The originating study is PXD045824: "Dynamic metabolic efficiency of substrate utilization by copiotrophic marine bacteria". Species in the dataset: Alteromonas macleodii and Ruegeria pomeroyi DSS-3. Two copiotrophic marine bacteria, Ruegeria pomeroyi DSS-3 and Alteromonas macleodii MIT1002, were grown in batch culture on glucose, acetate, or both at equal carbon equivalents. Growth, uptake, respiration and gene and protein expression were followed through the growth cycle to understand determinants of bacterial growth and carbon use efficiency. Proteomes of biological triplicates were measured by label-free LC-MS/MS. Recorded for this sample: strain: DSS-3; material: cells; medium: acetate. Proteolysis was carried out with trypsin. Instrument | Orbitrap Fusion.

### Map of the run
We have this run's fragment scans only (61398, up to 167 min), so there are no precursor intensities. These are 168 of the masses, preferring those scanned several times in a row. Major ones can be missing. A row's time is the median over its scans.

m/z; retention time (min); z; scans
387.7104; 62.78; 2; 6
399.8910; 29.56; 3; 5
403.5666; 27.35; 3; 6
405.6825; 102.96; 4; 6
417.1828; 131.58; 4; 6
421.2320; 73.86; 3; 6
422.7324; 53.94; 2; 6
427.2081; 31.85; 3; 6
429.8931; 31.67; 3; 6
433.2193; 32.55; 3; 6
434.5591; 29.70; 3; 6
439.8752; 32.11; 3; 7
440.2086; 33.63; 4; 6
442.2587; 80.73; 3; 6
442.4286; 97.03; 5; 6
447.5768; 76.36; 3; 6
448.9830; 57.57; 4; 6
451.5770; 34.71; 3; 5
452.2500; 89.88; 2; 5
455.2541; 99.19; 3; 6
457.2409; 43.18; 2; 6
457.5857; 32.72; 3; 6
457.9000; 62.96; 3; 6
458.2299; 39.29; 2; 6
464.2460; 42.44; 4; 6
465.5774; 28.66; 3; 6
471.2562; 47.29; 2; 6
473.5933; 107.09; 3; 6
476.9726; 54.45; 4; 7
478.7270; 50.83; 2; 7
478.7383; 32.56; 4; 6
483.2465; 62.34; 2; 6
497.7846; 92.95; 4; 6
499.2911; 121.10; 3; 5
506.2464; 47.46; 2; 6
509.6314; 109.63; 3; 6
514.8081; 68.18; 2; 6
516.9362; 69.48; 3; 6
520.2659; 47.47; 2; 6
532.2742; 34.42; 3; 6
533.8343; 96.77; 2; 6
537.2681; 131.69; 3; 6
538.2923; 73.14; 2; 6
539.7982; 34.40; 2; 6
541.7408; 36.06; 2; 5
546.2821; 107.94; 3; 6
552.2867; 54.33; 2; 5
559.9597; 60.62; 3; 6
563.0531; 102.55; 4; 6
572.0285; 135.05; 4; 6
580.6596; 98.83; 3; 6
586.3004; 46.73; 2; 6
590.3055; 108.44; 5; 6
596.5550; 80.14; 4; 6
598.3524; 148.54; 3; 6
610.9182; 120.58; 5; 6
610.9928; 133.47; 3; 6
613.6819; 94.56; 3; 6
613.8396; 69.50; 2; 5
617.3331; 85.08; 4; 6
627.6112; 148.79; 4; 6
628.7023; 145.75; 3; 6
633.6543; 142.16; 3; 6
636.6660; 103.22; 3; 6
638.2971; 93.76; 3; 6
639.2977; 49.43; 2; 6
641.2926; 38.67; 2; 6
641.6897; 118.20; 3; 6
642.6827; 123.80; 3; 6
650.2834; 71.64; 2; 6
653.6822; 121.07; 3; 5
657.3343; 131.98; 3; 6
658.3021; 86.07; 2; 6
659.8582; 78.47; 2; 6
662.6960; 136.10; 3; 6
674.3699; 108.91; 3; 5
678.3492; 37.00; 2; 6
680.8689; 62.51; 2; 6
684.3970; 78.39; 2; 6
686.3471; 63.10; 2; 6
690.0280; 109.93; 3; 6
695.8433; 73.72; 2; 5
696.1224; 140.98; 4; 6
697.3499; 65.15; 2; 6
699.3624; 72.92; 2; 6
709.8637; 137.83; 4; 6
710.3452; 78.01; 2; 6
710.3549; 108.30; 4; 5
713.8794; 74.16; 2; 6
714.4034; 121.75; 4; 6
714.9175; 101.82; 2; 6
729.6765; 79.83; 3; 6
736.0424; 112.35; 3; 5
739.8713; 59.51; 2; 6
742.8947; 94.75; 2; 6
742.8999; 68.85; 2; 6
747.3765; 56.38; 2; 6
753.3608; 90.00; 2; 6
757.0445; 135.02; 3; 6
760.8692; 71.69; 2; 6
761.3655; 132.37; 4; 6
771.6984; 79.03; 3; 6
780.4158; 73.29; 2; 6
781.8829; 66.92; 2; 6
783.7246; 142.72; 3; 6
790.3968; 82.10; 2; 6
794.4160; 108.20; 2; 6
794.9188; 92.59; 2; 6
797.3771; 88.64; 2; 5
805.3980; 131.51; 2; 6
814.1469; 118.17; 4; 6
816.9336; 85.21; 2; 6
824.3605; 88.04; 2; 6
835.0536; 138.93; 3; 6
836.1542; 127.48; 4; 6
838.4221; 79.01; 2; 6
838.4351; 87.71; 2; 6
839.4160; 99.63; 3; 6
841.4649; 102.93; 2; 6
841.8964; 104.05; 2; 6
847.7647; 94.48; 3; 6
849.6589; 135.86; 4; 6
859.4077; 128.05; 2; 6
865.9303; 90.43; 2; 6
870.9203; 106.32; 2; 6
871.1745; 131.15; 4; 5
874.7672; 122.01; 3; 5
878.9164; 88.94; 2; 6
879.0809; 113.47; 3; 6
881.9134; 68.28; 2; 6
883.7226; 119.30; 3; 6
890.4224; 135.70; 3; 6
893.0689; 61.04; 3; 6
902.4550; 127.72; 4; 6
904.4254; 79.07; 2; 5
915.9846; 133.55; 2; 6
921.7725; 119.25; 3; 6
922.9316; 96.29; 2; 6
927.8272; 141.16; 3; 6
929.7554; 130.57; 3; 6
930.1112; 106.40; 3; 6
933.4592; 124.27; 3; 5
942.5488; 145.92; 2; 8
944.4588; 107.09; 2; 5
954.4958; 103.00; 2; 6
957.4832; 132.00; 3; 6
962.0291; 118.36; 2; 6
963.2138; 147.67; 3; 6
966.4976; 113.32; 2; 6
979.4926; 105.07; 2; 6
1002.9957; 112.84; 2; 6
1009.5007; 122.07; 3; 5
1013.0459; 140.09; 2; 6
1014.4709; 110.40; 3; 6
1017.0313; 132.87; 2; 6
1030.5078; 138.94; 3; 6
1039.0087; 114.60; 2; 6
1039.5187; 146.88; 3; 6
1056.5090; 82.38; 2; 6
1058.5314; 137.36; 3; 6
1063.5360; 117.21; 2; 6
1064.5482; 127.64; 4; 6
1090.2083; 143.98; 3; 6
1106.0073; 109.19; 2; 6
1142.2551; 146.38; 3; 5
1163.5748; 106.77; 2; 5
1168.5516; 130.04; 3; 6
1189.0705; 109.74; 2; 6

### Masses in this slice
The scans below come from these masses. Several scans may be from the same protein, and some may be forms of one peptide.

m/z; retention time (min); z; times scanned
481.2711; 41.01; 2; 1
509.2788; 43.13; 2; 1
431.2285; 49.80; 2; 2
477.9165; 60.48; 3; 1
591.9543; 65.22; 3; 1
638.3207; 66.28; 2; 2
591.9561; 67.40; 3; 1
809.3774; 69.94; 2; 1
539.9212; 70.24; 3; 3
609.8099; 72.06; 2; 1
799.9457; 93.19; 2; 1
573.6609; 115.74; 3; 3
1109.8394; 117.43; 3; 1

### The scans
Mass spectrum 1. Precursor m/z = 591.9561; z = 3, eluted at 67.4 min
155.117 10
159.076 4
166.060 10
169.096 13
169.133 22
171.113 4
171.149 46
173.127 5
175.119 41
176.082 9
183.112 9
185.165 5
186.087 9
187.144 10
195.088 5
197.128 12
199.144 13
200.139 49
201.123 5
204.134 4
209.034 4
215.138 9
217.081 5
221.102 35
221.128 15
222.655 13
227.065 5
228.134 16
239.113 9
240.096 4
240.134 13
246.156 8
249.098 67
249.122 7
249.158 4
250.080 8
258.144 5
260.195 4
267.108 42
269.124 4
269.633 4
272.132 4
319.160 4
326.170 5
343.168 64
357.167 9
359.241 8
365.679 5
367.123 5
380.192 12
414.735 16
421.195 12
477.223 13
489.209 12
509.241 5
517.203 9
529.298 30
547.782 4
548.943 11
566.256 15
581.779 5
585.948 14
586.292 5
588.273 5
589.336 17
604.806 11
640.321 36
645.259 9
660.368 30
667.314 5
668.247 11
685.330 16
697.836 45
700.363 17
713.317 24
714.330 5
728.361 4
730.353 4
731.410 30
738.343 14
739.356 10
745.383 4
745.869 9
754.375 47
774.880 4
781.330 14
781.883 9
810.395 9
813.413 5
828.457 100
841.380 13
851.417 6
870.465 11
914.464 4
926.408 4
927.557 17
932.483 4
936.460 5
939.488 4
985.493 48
Ranked matches:
- EHIDANYSVEGDLRR (prob. 0.99)
Annotation:
  175.119 y1
  222.655 y3(2+)
  547.782 y9(2+)
  604.806 y10(2+)
  640.321 y11(2+)
  697.836 y12(2+)
  754.375 y13(2+)
  548.943 y14(3+)
  267.108 b2
  380.192 b3
  566.256 b5
  728.361 y6-NH3
  914.464 y8-NH3
  745.869 y13-NH3(2+)
  249.098 b2-H2O
  713.317 b13-H2O(2+)
  239.113 a2
  585.948 precursor-H2O(3+)

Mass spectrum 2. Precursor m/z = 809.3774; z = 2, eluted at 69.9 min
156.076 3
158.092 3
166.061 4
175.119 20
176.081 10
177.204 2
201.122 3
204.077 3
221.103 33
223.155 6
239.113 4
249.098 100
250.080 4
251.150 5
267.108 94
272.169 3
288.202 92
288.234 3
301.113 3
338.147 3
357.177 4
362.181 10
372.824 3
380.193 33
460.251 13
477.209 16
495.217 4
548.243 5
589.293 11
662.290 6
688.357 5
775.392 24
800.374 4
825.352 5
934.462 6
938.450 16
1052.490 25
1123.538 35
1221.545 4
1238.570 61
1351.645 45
Compared with scan 1, the neutral mass is about 156.11 Da lighter. Shared peaks include scan 1's b2, b3 and y1.
Ranked matches:
- EHIDANYSVEGDLR (prob. 0.99)
Annotation:
  175.119 y1
  288.202 y2
  460.251 y4
  589.293 y5
  688.357 y6
  775.392 y7
  938.450 y8
  1052.490 y9
  1123.538 y10
  1238.570 y11
  1351.645 y12
  267.108 b2
  380.193 b3
  495.217 b4
  158.092 y1-NH3
  1221.545 y11-NH3
  249.098 b2-H2O
  362.181 b3-H2O
  477.209 b4-H2O
  548.243 b5-H2O
  662.290 b6-H2O
  825.352 b7-H2O
  239.113 a2
  800.374 precursor-H2O(2+)
  223.155 internal HI-CO
  251.150 internal HI
  301.113 internal DAN

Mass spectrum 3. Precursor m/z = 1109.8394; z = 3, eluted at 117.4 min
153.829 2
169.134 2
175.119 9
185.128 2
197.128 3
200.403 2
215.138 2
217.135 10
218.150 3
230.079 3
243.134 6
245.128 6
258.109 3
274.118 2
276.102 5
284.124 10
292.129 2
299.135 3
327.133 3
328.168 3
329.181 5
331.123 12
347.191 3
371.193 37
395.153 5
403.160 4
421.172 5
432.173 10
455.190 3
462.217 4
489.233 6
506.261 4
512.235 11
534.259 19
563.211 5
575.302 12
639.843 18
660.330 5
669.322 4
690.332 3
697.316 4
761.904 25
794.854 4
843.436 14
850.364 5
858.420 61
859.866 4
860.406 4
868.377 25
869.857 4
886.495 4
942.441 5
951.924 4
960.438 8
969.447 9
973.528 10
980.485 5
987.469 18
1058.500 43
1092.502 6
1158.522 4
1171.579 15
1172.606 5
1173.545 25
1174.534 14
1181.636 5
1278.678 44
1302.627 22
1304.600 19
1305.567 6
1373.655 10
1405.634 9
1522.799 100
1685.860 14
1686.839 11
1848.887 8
Ranked matches: unidentified
Part of the spectrum fits: IEQYYPFPAHSLINELER [z=2] - y1 175.119, b2 243.134, b3 371.193, b4 534.259, y5 660.330, b5 697.316, y7 886.495, y8 973.528, y11 1278.678, y13 1522.799, y14 1685.860

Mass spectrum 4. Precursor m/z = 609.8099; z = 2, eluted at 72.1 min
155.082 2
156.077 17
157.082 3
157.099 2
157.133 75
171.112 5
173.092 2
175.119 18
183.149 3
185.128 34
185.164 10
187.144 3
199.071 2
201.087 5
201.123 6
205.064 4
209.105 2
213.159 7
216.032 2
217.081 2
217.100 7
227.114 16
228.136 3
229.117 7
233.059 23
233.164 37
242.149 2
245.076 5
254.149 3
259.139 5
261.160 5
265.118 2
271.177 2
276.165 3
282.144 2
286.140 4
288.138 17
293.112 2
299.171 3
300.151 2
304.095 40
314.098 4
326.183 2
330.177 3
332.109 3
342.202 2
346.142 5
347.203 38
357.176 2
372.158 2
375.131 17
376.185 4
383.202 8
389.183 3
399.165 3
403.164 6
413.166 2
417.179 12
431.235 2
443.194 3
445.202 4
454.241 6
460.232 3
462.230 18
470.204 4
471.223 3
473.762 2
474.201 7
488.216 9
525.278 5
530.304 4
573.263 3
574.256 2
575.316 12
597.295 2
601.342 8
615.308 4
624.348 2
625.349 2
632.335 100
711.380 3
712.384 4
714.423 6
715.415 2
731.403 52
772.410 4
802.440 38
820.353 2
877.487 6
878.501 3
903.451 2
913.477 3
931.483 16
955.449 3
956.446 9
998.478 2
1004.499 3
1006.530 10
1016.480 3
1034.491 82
Ranked matches:
- AICEAVGIDATR (prob. 0.99)
Annotation:
  175.119 y1
  276.165 y2
  347.203 y3
  462.230 y4
  575.316 y5
  632.335 y6
  731.403 y7
  802.440 y8
  931.483 y9
  1034.491 y10
  185.128 b2
  288.138 b3
  417.179 b4
  488.216 b5
  259.139 y2-NH3
  330.177 y3-NH3
  445.202 y4-NH3
  615.308 y6-NH3
  913.477 y9-H2O
  1016.480 y10-H2O
  399.165 b4-H2O
  470.204 b5-H2O
  157.133 a2
  389.183 a4
  155.082 internal AT-H2O
  157.099 internal VG
  171.112 internal AV
  173.092 internal AT
  201.087 internal EA
  201.123 internal ID-CO
  205.064 internal CE-CO
  217.100 internal IC
  228.136 internal AVG
  229.117 internal ID
  233.059 internal CE
  286.140 internal GID
  304.095 internal CEA
  346.142 internal ICE
  357.176 internal EAVG
  403.164 internal CEAV

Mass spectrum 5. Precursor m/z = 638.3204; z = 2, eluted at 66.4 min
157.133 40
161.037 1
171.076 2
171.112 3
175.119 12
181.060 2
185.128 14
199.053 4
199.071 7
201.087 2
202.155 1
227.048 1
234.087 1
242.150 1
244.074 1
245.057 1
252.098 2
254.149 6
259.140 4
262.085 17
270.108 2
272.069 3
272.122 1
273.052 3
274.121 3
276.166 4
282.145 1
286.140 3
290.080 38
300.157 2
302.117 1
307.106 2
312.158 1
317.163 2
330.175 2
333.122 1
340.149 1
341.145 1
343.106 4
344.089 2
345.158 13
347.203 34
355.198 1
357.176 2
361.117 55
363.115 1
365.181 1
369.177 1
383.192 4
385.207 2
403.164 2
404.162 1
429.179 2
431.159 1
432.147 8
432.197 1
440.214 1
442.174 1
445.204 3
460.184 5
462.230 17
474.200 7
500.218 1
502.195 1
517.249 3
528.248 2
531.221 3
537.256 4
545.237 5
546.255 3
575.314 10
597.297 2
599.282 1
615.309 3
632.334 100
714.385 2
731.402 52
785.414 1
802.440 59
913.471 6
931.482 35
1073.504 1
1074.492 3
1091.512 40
Against scan 4, this peptide measures about 57.02 Da heavier. Recurring here: that scan's y2, y3, y4, y5, y6, y7, y8 and y9. Moved by the same mass: that scan's b3 to 345.158, b4 to 474.200, b5 to 545.237, y10 to 1091.512.
Ranked matches:
- AIC[+57.0215]EAVGIDATR (prob. 0.99)
Annotation:
  175.119 y1
  276.166 y2
  347.203 y3
  462.230 y4
  575.314 y5
  632.334 y6
  731.402 y7
  802.440 y8
  931.482 y9
  1091.512 y10
  546.255 y10(2+)
  185.128 b2
  345.158 b3
  474.200 b4
  545.237 b5
  259.140 y2-NH3
  330.175 y3-NH3
  445.204 y4-NH3
  615.309 y6-NH3
  785.414 y8-NH3
  913.471 y9-H2O
  1073.504 y10-H2O
  1074.492 y10-NH3
  537.256 y10-H2O(2+)
  157.133 a2
  317.163 a3
  171.112 internal AV
  201.087 internal EA
  262.085 internal C[+57.0215]E-CO
  272.069 internal C[+57.0215]E-H2O
  274.121 internal IC[+57.0215]
  282.145 internal EAV-H2O
  286.140 internal GID
  290.080 internal C[+57.0215]E
  300.157 internal EAV
  343.106 internal C[+57.0215]EA-H2O
  357.176 internal EAVG
  361.117 internal C[+57.0215]EA
  385.207 internal VGID
  403.164 internal IC[+57.0215]E
  460.184 internal C[+57.0215]EAV

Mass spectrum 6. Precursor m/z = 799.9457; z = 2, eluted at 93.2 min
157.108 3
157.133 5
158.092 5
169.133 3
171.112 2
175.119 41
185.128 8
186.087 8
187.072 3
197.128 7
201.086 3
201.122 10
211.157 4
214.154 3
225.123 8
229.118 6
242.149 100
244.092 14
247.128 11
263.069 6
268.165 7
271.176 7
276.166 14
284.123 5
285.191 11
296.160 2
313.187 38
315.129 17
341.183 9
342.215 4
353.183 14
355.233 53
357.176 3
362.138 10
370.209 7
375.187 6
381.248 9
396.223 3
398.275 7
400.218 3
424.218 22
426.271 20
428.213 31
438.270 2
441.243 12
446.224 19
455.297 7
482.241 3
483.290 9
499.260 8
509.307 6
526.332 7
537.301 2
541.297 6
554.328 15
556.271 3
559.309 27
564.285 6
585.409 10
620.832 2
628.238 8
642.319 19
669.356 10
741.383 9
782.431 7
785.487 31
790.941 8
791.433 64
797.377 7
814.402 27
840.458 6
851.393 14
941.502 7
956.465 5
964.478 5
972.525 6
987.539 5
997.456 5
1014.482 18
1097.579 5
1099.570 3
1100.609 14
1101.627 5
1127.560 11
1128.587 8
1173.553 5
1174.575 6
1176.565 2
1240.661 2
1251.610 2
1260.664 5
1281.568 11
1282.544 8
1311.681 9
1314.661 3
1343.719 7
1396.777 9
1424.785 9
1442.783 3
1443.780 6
Ranked matches:
- RVNELSDAEILAIR (prob. 0.99)
Annotation:
  175.119 y1
  585.409 y5
  785.487 y7
  987.539 y9
  1100.609 y10
  1343.719 y12
  1442.783 y13
  499.260 b4
  814.402 b7
  1014.482 b9
  1127.560 b10
  564.285 b10(2+)
  1240.661 b11
  620.832 b11(2+)
  1311.681 b12
  1424.785 b13
  157.108 y1-H2O
  158.092 y1-NH3
  271.176 y2-NH3
  342.215 y3-NH3
  455.297 y4-NH3
  482.241 b4-NH3
  797.377 b7-NH3
  997.456 b9-NH3
  1099.570 a10
  1396.777 a13
  790.941 precursor-H2O(2+)
  791.433 precursor-NH3(2+)
  357.176 internal NEL

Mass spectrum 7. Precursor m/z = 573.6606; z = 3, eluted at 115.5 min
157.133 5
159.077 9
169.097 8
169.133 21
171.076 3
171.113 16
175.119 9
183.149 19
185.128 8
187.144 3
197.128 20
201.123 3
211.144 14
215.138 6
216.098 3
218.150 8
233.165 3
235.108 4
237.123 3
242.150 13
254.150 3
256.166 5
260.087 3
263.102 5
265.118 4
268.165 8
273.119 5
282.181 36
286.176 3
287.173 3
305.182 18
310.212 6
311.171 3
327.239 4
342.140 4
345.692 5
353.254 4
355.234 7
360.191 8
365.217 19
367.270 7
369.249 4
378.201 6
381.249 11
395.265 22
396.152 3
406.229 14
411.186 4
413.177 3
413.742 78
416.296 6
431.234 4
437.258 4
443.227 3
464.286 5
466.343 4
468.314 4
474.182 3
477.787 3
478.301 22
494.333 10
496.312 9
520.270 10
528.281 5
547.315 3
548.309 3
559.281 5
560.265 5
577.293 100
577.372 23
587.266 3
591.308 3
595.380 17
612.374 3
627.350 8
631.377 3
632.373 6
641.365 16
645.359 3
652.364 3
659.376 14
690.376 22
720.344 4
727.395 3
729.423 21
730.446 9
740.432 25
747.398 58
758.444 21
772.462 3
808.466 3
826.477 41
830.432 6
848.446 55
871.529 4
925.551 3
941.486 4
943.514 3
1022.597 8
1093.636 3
Ranked matches:
- VPIALTYITGIGNTSAK (prob. 0.99)
Annotation:
  218.150 y2
  305.182 y3
  406.229 y4
  520.270 y5
  577.293 y6
  690.376 y7
  345.692 y7(2+)
  747.398 y8
  848.446 y9
  197.128 b2
  310.212 b3
  381.249 b4
  494.333 b5
  595.380 b6
  758.444 b7
  871.529 b8
  201.123 y2-NH3
  287.173 y3-H2O
  559.281 y6-H2O
  560.265 y6-NH3
  830.432 y9-H2O
  943.514 y10-H2O
  577.372 b6-H2O
  740.432 b7-H2O
  169.133 a2
  353.254 a4
  730.446 a7
  157.133 internal IA-CO
  159.077 internal TG
  183.149 internal PI-CO
  185.128 internal IA
  187.144 internal LT-CO
  211.144 internal PI
  215.138 internal LT
  216.098 internal NT
  237.123 internal TY-CO
  265.118 internal TY
  268.165 internal ALT-H2O
  273.119 internal GNT
  282.181 internal PIA
  286.176 internal ALT
  360.191 internal LTY-H2O
  378.201 internal LTY
  395.265 internal PIAL
  496.312 internal PIALT
  659.376 internal PIALTY
Probably co-isolated: VAALLSGDVDFIAPVPPTDLKR [z=4] - b2 171.113, y1 175.119, b3 242.150, b4 355.234, y3 416.296, b5 468.314, b7 612.374, y5 632.373, b8 727.395, y6 729.423, y7 826.477, y8 925.551, b10 941.486, y9 1022.597, y10 1093.636

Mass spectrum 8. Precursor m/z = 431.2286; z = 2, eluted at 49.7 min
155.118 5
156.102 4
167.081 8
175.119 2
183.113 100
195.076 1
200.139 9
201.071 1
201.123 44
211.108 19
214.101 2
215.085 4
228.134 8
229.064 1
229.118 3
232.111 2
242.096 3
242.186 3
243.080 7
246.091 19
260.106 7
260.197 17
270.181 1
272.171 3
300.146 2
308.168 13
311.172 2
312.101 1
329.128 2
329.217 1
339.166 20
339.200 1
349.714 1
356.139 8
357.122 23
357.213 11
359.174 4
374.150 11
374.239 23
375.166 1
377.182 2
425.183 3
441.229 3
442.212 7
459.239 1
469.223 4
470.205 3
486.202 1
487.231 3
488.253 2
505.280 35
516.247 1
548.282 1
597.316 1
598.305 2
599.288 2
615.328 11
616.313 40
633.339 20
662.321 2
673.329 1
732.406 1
Ranked matches:
- EVQMNIK (prob. 0.99)
Annotation:
  260.197 y2
  374.239 y3
  505.280 y4
  633.339 y5
  732.406 y6
  229.118 b2
  242.186 y2-H2O
  357.213 y3-NH3
  488.253 y4-NH3
  616.313 y5-NH3
  211.108 b2-H2O
  339.166 b3-H2O
  470.205 b4-H2O
  201.123 a2
  200.139 internal VQ-CO
  228.134 internal VQ
  232.111 internal QM-CO
  246.091 internal MN
  260.106 internal QM
  359.174 internal VQM
  374.150 internal QMN
  487.231 internal QMNI

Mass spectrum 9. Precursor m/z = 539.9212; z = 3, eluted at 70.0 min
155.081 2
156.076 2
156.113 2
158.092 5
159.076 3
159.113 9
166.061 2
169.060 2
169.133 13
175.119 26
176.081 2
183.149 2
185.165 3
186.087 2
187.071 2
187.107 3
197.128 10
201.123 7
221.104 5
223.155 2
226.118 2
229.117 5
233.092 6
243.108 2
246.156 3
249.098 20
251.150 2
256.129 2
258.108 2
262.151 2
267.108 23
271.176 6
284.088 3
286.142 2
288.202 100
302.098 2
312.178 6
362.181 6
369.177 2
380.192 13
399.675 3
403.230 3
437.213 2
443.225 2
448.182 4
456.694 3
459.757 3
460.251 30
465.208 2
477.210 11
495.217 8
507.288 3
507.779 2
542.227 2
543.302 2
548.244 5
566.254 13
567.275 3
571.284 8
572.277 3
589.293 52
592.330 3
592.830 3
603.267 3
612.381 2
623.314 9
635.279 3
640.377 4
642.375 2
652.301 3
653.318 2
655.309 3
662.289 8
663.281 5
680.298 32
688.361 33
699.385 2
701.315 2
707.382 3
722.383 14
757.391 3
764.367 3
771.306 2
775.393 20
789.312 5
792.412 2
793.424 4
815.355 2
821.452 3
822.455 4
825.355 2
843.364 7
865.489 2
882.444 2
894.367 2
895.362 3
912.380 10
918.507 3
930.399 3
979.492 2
The same neutral mass as scan 2, in a different charge state and at about the same time. Recurring here: that scan's b3, b4, y1, y2, y4, y5, y6 and y7.
Ranked matches:
- EHIDANYSVEGDLR (prob. 0.99)
Annotation:
  175.119 y1
  288.202 y2
  403.230 y3
  460.251 y4
  589.293 y5
  688.361 y6
  775.393 y7
  267.108 b2
  380.192 b3
  495.217 b4
  566.254 b5
  680.298 b6
  843.364 b7
  930.399 b8
  158.092 y1-NH3
  271.176 y2-NH3
  443.225 y4-NH3
  571.284 y5-H2O
  286.142 y5-H2O(2+)
  249.098 b2-H2O
  362.181 b3-H2O
  477.210 b4-H2O
  548.244 b5-H2O
  662.289 b6-H2O
  825.355 b7-H2O
  912.380 b8-H2O
  456.694 b8-H2O(2+)
  652.301 a6
  159.076 internal DA-CO
  159.113 internal SV-CO
  186.087 internal AN
  187.071 internal DA
  187.107 internal SV
  201.123 internal ID-CO
  223.155 internal HI-CO
  229.117 internal ID
  251.150 internal HI
  284.088 internal EGD-H2O
  302.098 internal EGD
  437.213 internal HIDA

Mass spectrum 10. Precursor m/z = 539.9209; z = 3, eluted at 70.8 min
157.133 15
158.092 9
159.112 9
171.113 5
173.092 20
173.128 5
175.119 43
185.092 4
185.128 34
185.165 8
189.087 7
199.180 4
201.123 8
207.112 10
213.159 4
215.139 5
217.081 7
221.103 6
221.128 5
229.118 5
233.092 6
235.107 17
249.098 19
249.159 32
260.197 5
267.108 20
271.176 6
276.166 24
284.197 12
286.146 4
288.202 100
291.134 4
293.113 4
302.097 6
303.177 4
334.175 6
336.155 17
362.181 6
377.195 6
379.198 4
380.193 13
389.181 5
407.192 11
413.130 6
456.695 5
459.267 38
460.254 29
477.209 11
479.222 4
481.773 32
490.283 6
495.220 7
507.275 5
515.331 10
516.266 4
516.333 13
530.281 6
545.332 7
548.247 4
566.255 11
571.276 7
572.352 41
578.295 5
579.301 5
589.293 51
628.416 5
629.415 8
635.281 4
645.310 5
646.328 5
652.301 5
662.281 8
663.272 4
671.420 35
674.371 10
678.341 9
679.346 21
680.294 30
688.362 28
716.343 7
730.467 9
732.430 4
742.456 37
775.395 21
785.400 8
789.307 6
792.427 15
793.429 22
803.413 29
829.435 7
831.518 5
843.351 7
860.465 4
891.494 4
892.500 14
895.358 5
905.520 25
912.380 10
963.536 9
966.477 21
The same neutral mass as scan 2, at another charge. The peaks in common include scan 2's b3, b4, y1, y2, y4, y5, y6 and y7.
Ranked matches:
- EHIDANYSVEGDLR (prob. 0.99)
Annotation:
  175.119 y1
  288.202 y2
  460.254 y4
  589.293 y5
  688.362 y6
  775.395 y7
  267.108 b2
  380.193 b3
  495.220 b4
  566.255 b5
  680.294 b6
  158.092 y1-NH3
  271.176 y2-NH3
  286.146 y5-H2O(2+)
  379.198 y7-H2O(2+)
  249.098 b2-H2O
  362.181 b3-H2O
  477.209 b4-H2O
  548.247 b5-H2O
  663.272 b6-NH3
  912.380 b8-H2O
  456.695 b8-H2O(2+)
  652.301 a6
  302.097 internal EGD

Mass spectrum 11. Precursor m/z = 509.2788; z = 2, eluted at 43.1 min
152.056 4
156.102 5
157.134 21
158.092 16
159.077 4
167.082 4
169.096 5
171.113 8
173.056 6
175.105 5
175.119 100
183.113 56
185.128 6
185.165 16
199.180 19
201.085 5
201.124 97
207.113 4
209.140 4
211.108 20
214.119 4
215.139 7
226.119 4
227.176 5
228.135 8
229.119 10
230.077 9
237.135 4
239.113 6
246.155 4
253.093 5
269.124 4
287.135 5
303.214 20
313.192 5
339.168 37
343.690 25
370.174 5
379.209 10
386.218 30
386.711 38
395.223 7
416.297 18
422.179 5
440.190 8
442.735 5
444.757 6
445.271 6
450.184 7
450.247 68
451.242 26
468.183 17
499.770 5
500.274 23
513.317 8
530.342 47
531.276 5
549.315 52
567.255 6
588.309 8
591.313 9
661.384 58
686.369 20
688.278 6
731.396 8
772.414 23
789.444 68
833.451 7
Against scan 8, this peptide measures about 156.10 Da heavier. The peaks in common include scan 8's b2. Moved by the same mass: that scan's y2 to 416.297 (y3 here), y3 to 530.342 (y4 here), y4 to 661.384 (y5 here), y5 to 789.444 (y6 here).
Ranked matches:
- EVQMNIKR (prob. 0.99)
Annotation:
  175.119 y1
  303.214 y2
  416.297 y3
  530.342 y4
  661.384 y5
  789.444 y6
  395.223 y6(2+)
  444.757 y7(2+)
  229.119 b2
  158.092 y1-NH3
  513.317 y4-NH3
  772.414 y6-NH3
  386.711 y6-NH3(2+)
  211.108 b2-H2O
  339.168 b3-H2O
  201.124 a2
  500.274 precursor-H2O(2+)
  228.135 internal VQ
Probably co-isolated: DGGTHVAGFR [z=2] - b2 173.056, b3 230.077, y3 379.209, y4 450.247, b5 468.183, y5 549.315, b6 567.255, y6 686.369

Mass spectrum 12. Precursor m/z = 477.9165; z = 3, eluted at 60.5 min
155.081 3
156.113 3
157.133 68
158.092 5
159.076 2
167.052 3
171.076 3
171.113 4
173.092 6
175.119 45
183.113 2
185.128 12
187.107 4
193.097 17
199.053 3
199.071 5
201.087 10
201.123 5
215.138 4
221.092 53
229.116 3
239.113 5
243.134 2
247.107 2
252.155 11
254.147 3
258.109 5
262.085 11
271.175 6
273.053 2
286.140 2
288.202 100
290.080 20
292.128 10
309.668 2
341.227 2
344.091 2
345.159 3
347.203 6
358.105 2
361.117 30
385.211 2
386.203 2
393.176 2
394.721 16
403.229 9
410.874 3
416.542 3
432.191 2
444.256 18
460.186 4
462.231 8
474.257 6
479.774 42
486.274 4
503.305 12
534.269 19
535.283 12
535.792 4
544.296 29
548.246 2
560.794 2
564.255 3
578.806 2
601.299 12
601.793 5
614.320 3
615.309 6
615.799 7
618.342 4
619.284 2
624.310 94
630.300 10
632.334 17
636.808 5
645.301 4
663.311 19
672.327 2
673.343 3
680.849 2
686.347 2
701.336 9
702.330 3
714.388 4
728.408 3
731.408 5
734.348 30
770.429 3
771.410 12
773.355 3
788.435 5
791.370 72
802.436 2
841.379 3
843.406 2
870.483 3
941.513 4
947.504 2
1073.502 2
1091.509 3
Against scan 5, this peptide measures about 156.10 Da heavier. The peaks in common include that scan's b2, b3 and y1. Shifted by that mass, divided by the ion's charge: scan 5's y3 to 503.305 (y4 here), y5 to 731.408 (y6 here), y6 to 788.435 (y7 here), y10(2+) to 624.310 (y11(2+) here).
Ranked matches:
- AIC[+57.0215]EAVGIDATRR (prob. 0.99)
Annotation:
  175.119 y1
  503.305 y4
  252.155 y4(2+)
  309.668 y5(2+)
  731.408 y6
  788.435 y7
  394.721 y7(2+)
  444.256 y8(2+)
  479.774 y9(2+)
  544.296 y10(2+)
  624.310 y11(2+)
  416.542 y11(3+)
  680.849 y12(2+)
  185.128 b2
  345.159 b3
  158.092 y1-NH3
  486.274 y4-NH3
  601.299 y5-NH3
  714.388 y6-NH3
  770.429 y7-H2O
  771.410 y7-NH3
  870.483 y8-NH3
  941.513 y9-NH3
  615.309 y11-H2O(2+)
  615.799 y11-NH3(2+)
  157.133 a2
  155.081 internal AT-H2O
  171.113 internal AV
  173.092 internal AT
  201.087 internal EA
  201.123 internal ID-CO
  229.116 internal ID
  262.085 internal C[+57.0215]E-CO
  286.140 internal GID
  290.080 internal C[+57.0215]E
  361.117 internal C[+57.0215]EA
  460.186 internal C[+57.0215]EAV
Probably co-isolated: YGAEMDIR [z=2] - b2 221.092, y2 288.202, b3 292.128, y3 403.229, y4 534.269, y5 663.311, y6 734.348, y7 791.370

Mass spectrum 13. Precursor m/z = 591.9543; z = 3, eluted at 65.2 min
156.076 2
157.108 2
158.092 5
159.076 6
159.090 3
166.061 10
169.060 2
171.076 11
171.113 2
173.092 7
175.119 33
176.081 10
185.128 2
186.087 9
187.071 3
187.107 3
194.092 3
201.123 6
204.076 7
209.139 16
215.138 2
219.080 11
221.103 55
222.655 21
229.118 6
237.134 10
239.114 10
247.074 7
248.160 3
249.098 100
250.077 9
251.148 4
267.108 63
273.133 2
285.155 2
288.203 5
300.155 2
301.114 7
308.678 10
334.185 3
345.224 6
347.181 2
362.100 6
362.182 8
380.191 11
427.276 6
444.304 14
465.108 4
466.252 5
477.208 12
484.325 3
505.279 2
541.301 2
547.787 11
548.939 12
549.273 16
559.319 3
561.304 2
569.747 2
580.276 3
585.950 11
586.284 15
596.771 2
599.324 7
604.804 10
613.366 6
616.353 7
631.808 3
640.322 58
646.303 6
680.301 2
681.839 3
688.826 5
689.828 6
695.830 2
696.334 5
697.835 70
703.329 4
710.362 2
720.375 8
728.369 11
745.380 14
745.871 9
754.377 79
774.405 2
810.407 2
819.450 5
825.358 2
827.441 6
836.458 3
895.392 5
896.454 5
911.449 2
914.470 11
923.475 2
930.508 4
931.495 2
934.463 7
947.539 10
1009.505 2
The same precursor as scan 1, but 2 min earlier. Recurring here: scan 1's y1, y3(2+), y9(2+), y10(2+), y11(2+), y12(2+), y13(2+) and y14(3+).
Ranked matches:
- EHIDANYSVEGDLRR (prob. 0.99)
Annotation:
  175.119 y1
  444.304 y3
  222.655 y3(2+)
  616.353 y5
  308.678 y5(2+)
  931.495 y8
  466.252 y8(2+)
  547.787 y9(2+)
  604.804 y10(2+)
  640.322 y11(2+)
  697.835 y12(2+)
  754.377 y13(2+)
  548.939 y14(3+)
  267.108 b2
  380.191 b3
  680.301 b6
  157.108 y1-H2O
  158.092 y1-NH3
  427.276 y3-NH3
  599.324 y5-NH3
  728.369 y6-NH3
  827.441 y7-NH3
  914.470 y8-NH3
  631.808 y11-NH3(2+)
  688.826 y12-H2O(2+)
  745.380 y13-H2O(2+)
  745.871 y13-NH3(2+)
  249.098 b2-H2O
  362.182 b3-H2O
  477.208 b4-H2O
  825.358 b7-H2O
  239.114 a2
  585.950 precursor-H2O(3+)
  586.284 precursor-NH3(3+)
  159.076 internal DA-CO
  186.087 internal AN
  187.071 internal DA
  187.107 internal SV
  201.123 internal ID-CO
  229.118 internal ID
  251.148 internal HI
  300.155 internal IDA
  301.114 internal DAN
  549.273 y14(3+) M+1

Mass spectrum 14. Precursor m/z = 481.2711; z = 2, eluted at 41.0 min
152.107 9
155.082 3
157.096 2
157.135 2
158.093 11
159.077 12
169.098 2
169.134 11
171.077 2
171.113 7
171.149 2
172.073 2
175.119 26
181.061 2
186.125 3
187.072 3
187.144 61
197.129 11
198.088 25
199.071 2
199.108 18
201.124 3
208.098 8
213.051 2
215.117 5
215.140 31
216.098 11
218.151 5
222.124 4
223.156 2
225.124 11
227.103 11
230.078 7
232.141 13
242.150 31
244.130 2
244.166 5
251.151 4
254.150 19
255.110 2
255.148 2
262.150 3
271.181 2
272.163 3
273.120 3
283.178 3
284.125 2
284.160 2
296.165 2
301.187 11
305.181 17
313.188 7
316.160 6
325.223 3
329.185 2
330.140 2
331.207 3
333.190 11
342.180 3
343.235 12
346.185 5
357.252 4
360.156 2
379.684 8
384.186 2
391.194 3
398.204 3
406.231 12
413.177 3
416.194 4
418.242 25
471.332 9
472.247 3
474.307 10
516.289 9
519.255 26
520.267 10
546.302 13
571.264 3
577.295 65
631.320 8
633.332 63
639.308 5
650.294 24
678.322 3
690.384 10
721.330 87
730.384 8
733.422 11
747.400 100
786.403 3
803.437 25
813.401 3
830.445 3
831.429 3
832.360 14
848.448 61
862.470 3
Relative to scan 7, this peptide measures about 757.43 Da lighter. The peaks in common include scan 7's y2, y3, y4, y5, y6, y7, y8 and y9.
Ranked matches:
- ITGIGNTSAK (prob. 0.99)
Annotation:
  218.151 y2
  305.181 y3
  406.231 y4
  520.267 y5
  577.295 y6
  690.384 y7
  747.400 y8
  848.448 y9
  215.140 b2
  272.163 b3
  201.124 y2-NH3
  730.384 y8-NH3
  830.445 y9-H2O
  831.429 y9-NH3
  197.129 b2-H2O
  254.150 b3-H2O
  187.144 a2
  244.166 a3
  255.110 internal GNT-H2O
  273.120 internal GNT
  329.185 internal TGIG
  342.180 internal GIGN

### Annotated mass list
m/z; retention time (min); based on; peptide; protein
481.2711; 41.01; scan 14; ITGIGNTSAK; rpsM
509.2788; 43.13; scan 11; EVQMNIKR; rpsM
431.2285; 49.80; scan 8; EVQMNIK; rpsM
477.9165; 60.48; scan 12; AIC[+57.0215]EAVGIDATRR; rpsM
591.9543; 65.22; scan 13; EHIDANYSVEGDLRR; rpsM
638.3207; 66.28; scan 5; AIC[+57.0215]EAVGIDATR; rpsM
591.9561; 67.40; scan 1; EHIDANYSVEGDLRR; rpsM
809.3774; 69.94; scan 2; EHIDANYSVEGDLR; rpsM
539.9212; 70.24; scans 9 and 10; EHIDANYSVEGDLR; rpsM
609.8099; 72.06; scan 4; AICEAVGIDATR; rpsM
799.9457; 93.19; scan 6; RVNELSDAEILAIR; rpsM
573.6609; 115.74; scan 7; VPIALTYITGIGNTSAK; rpsM
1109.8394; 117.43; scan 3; unassigned; -

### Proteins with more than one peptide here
- Scans 1, 2, 4, 5, 6, 7, 8, 9, 10, 11, 12, 13 and 14: 9 peptides of Small ribosomal subunit protein uS13 (rpsM, Q5LW34). These scans cover residues 15-80 of its 122 residues.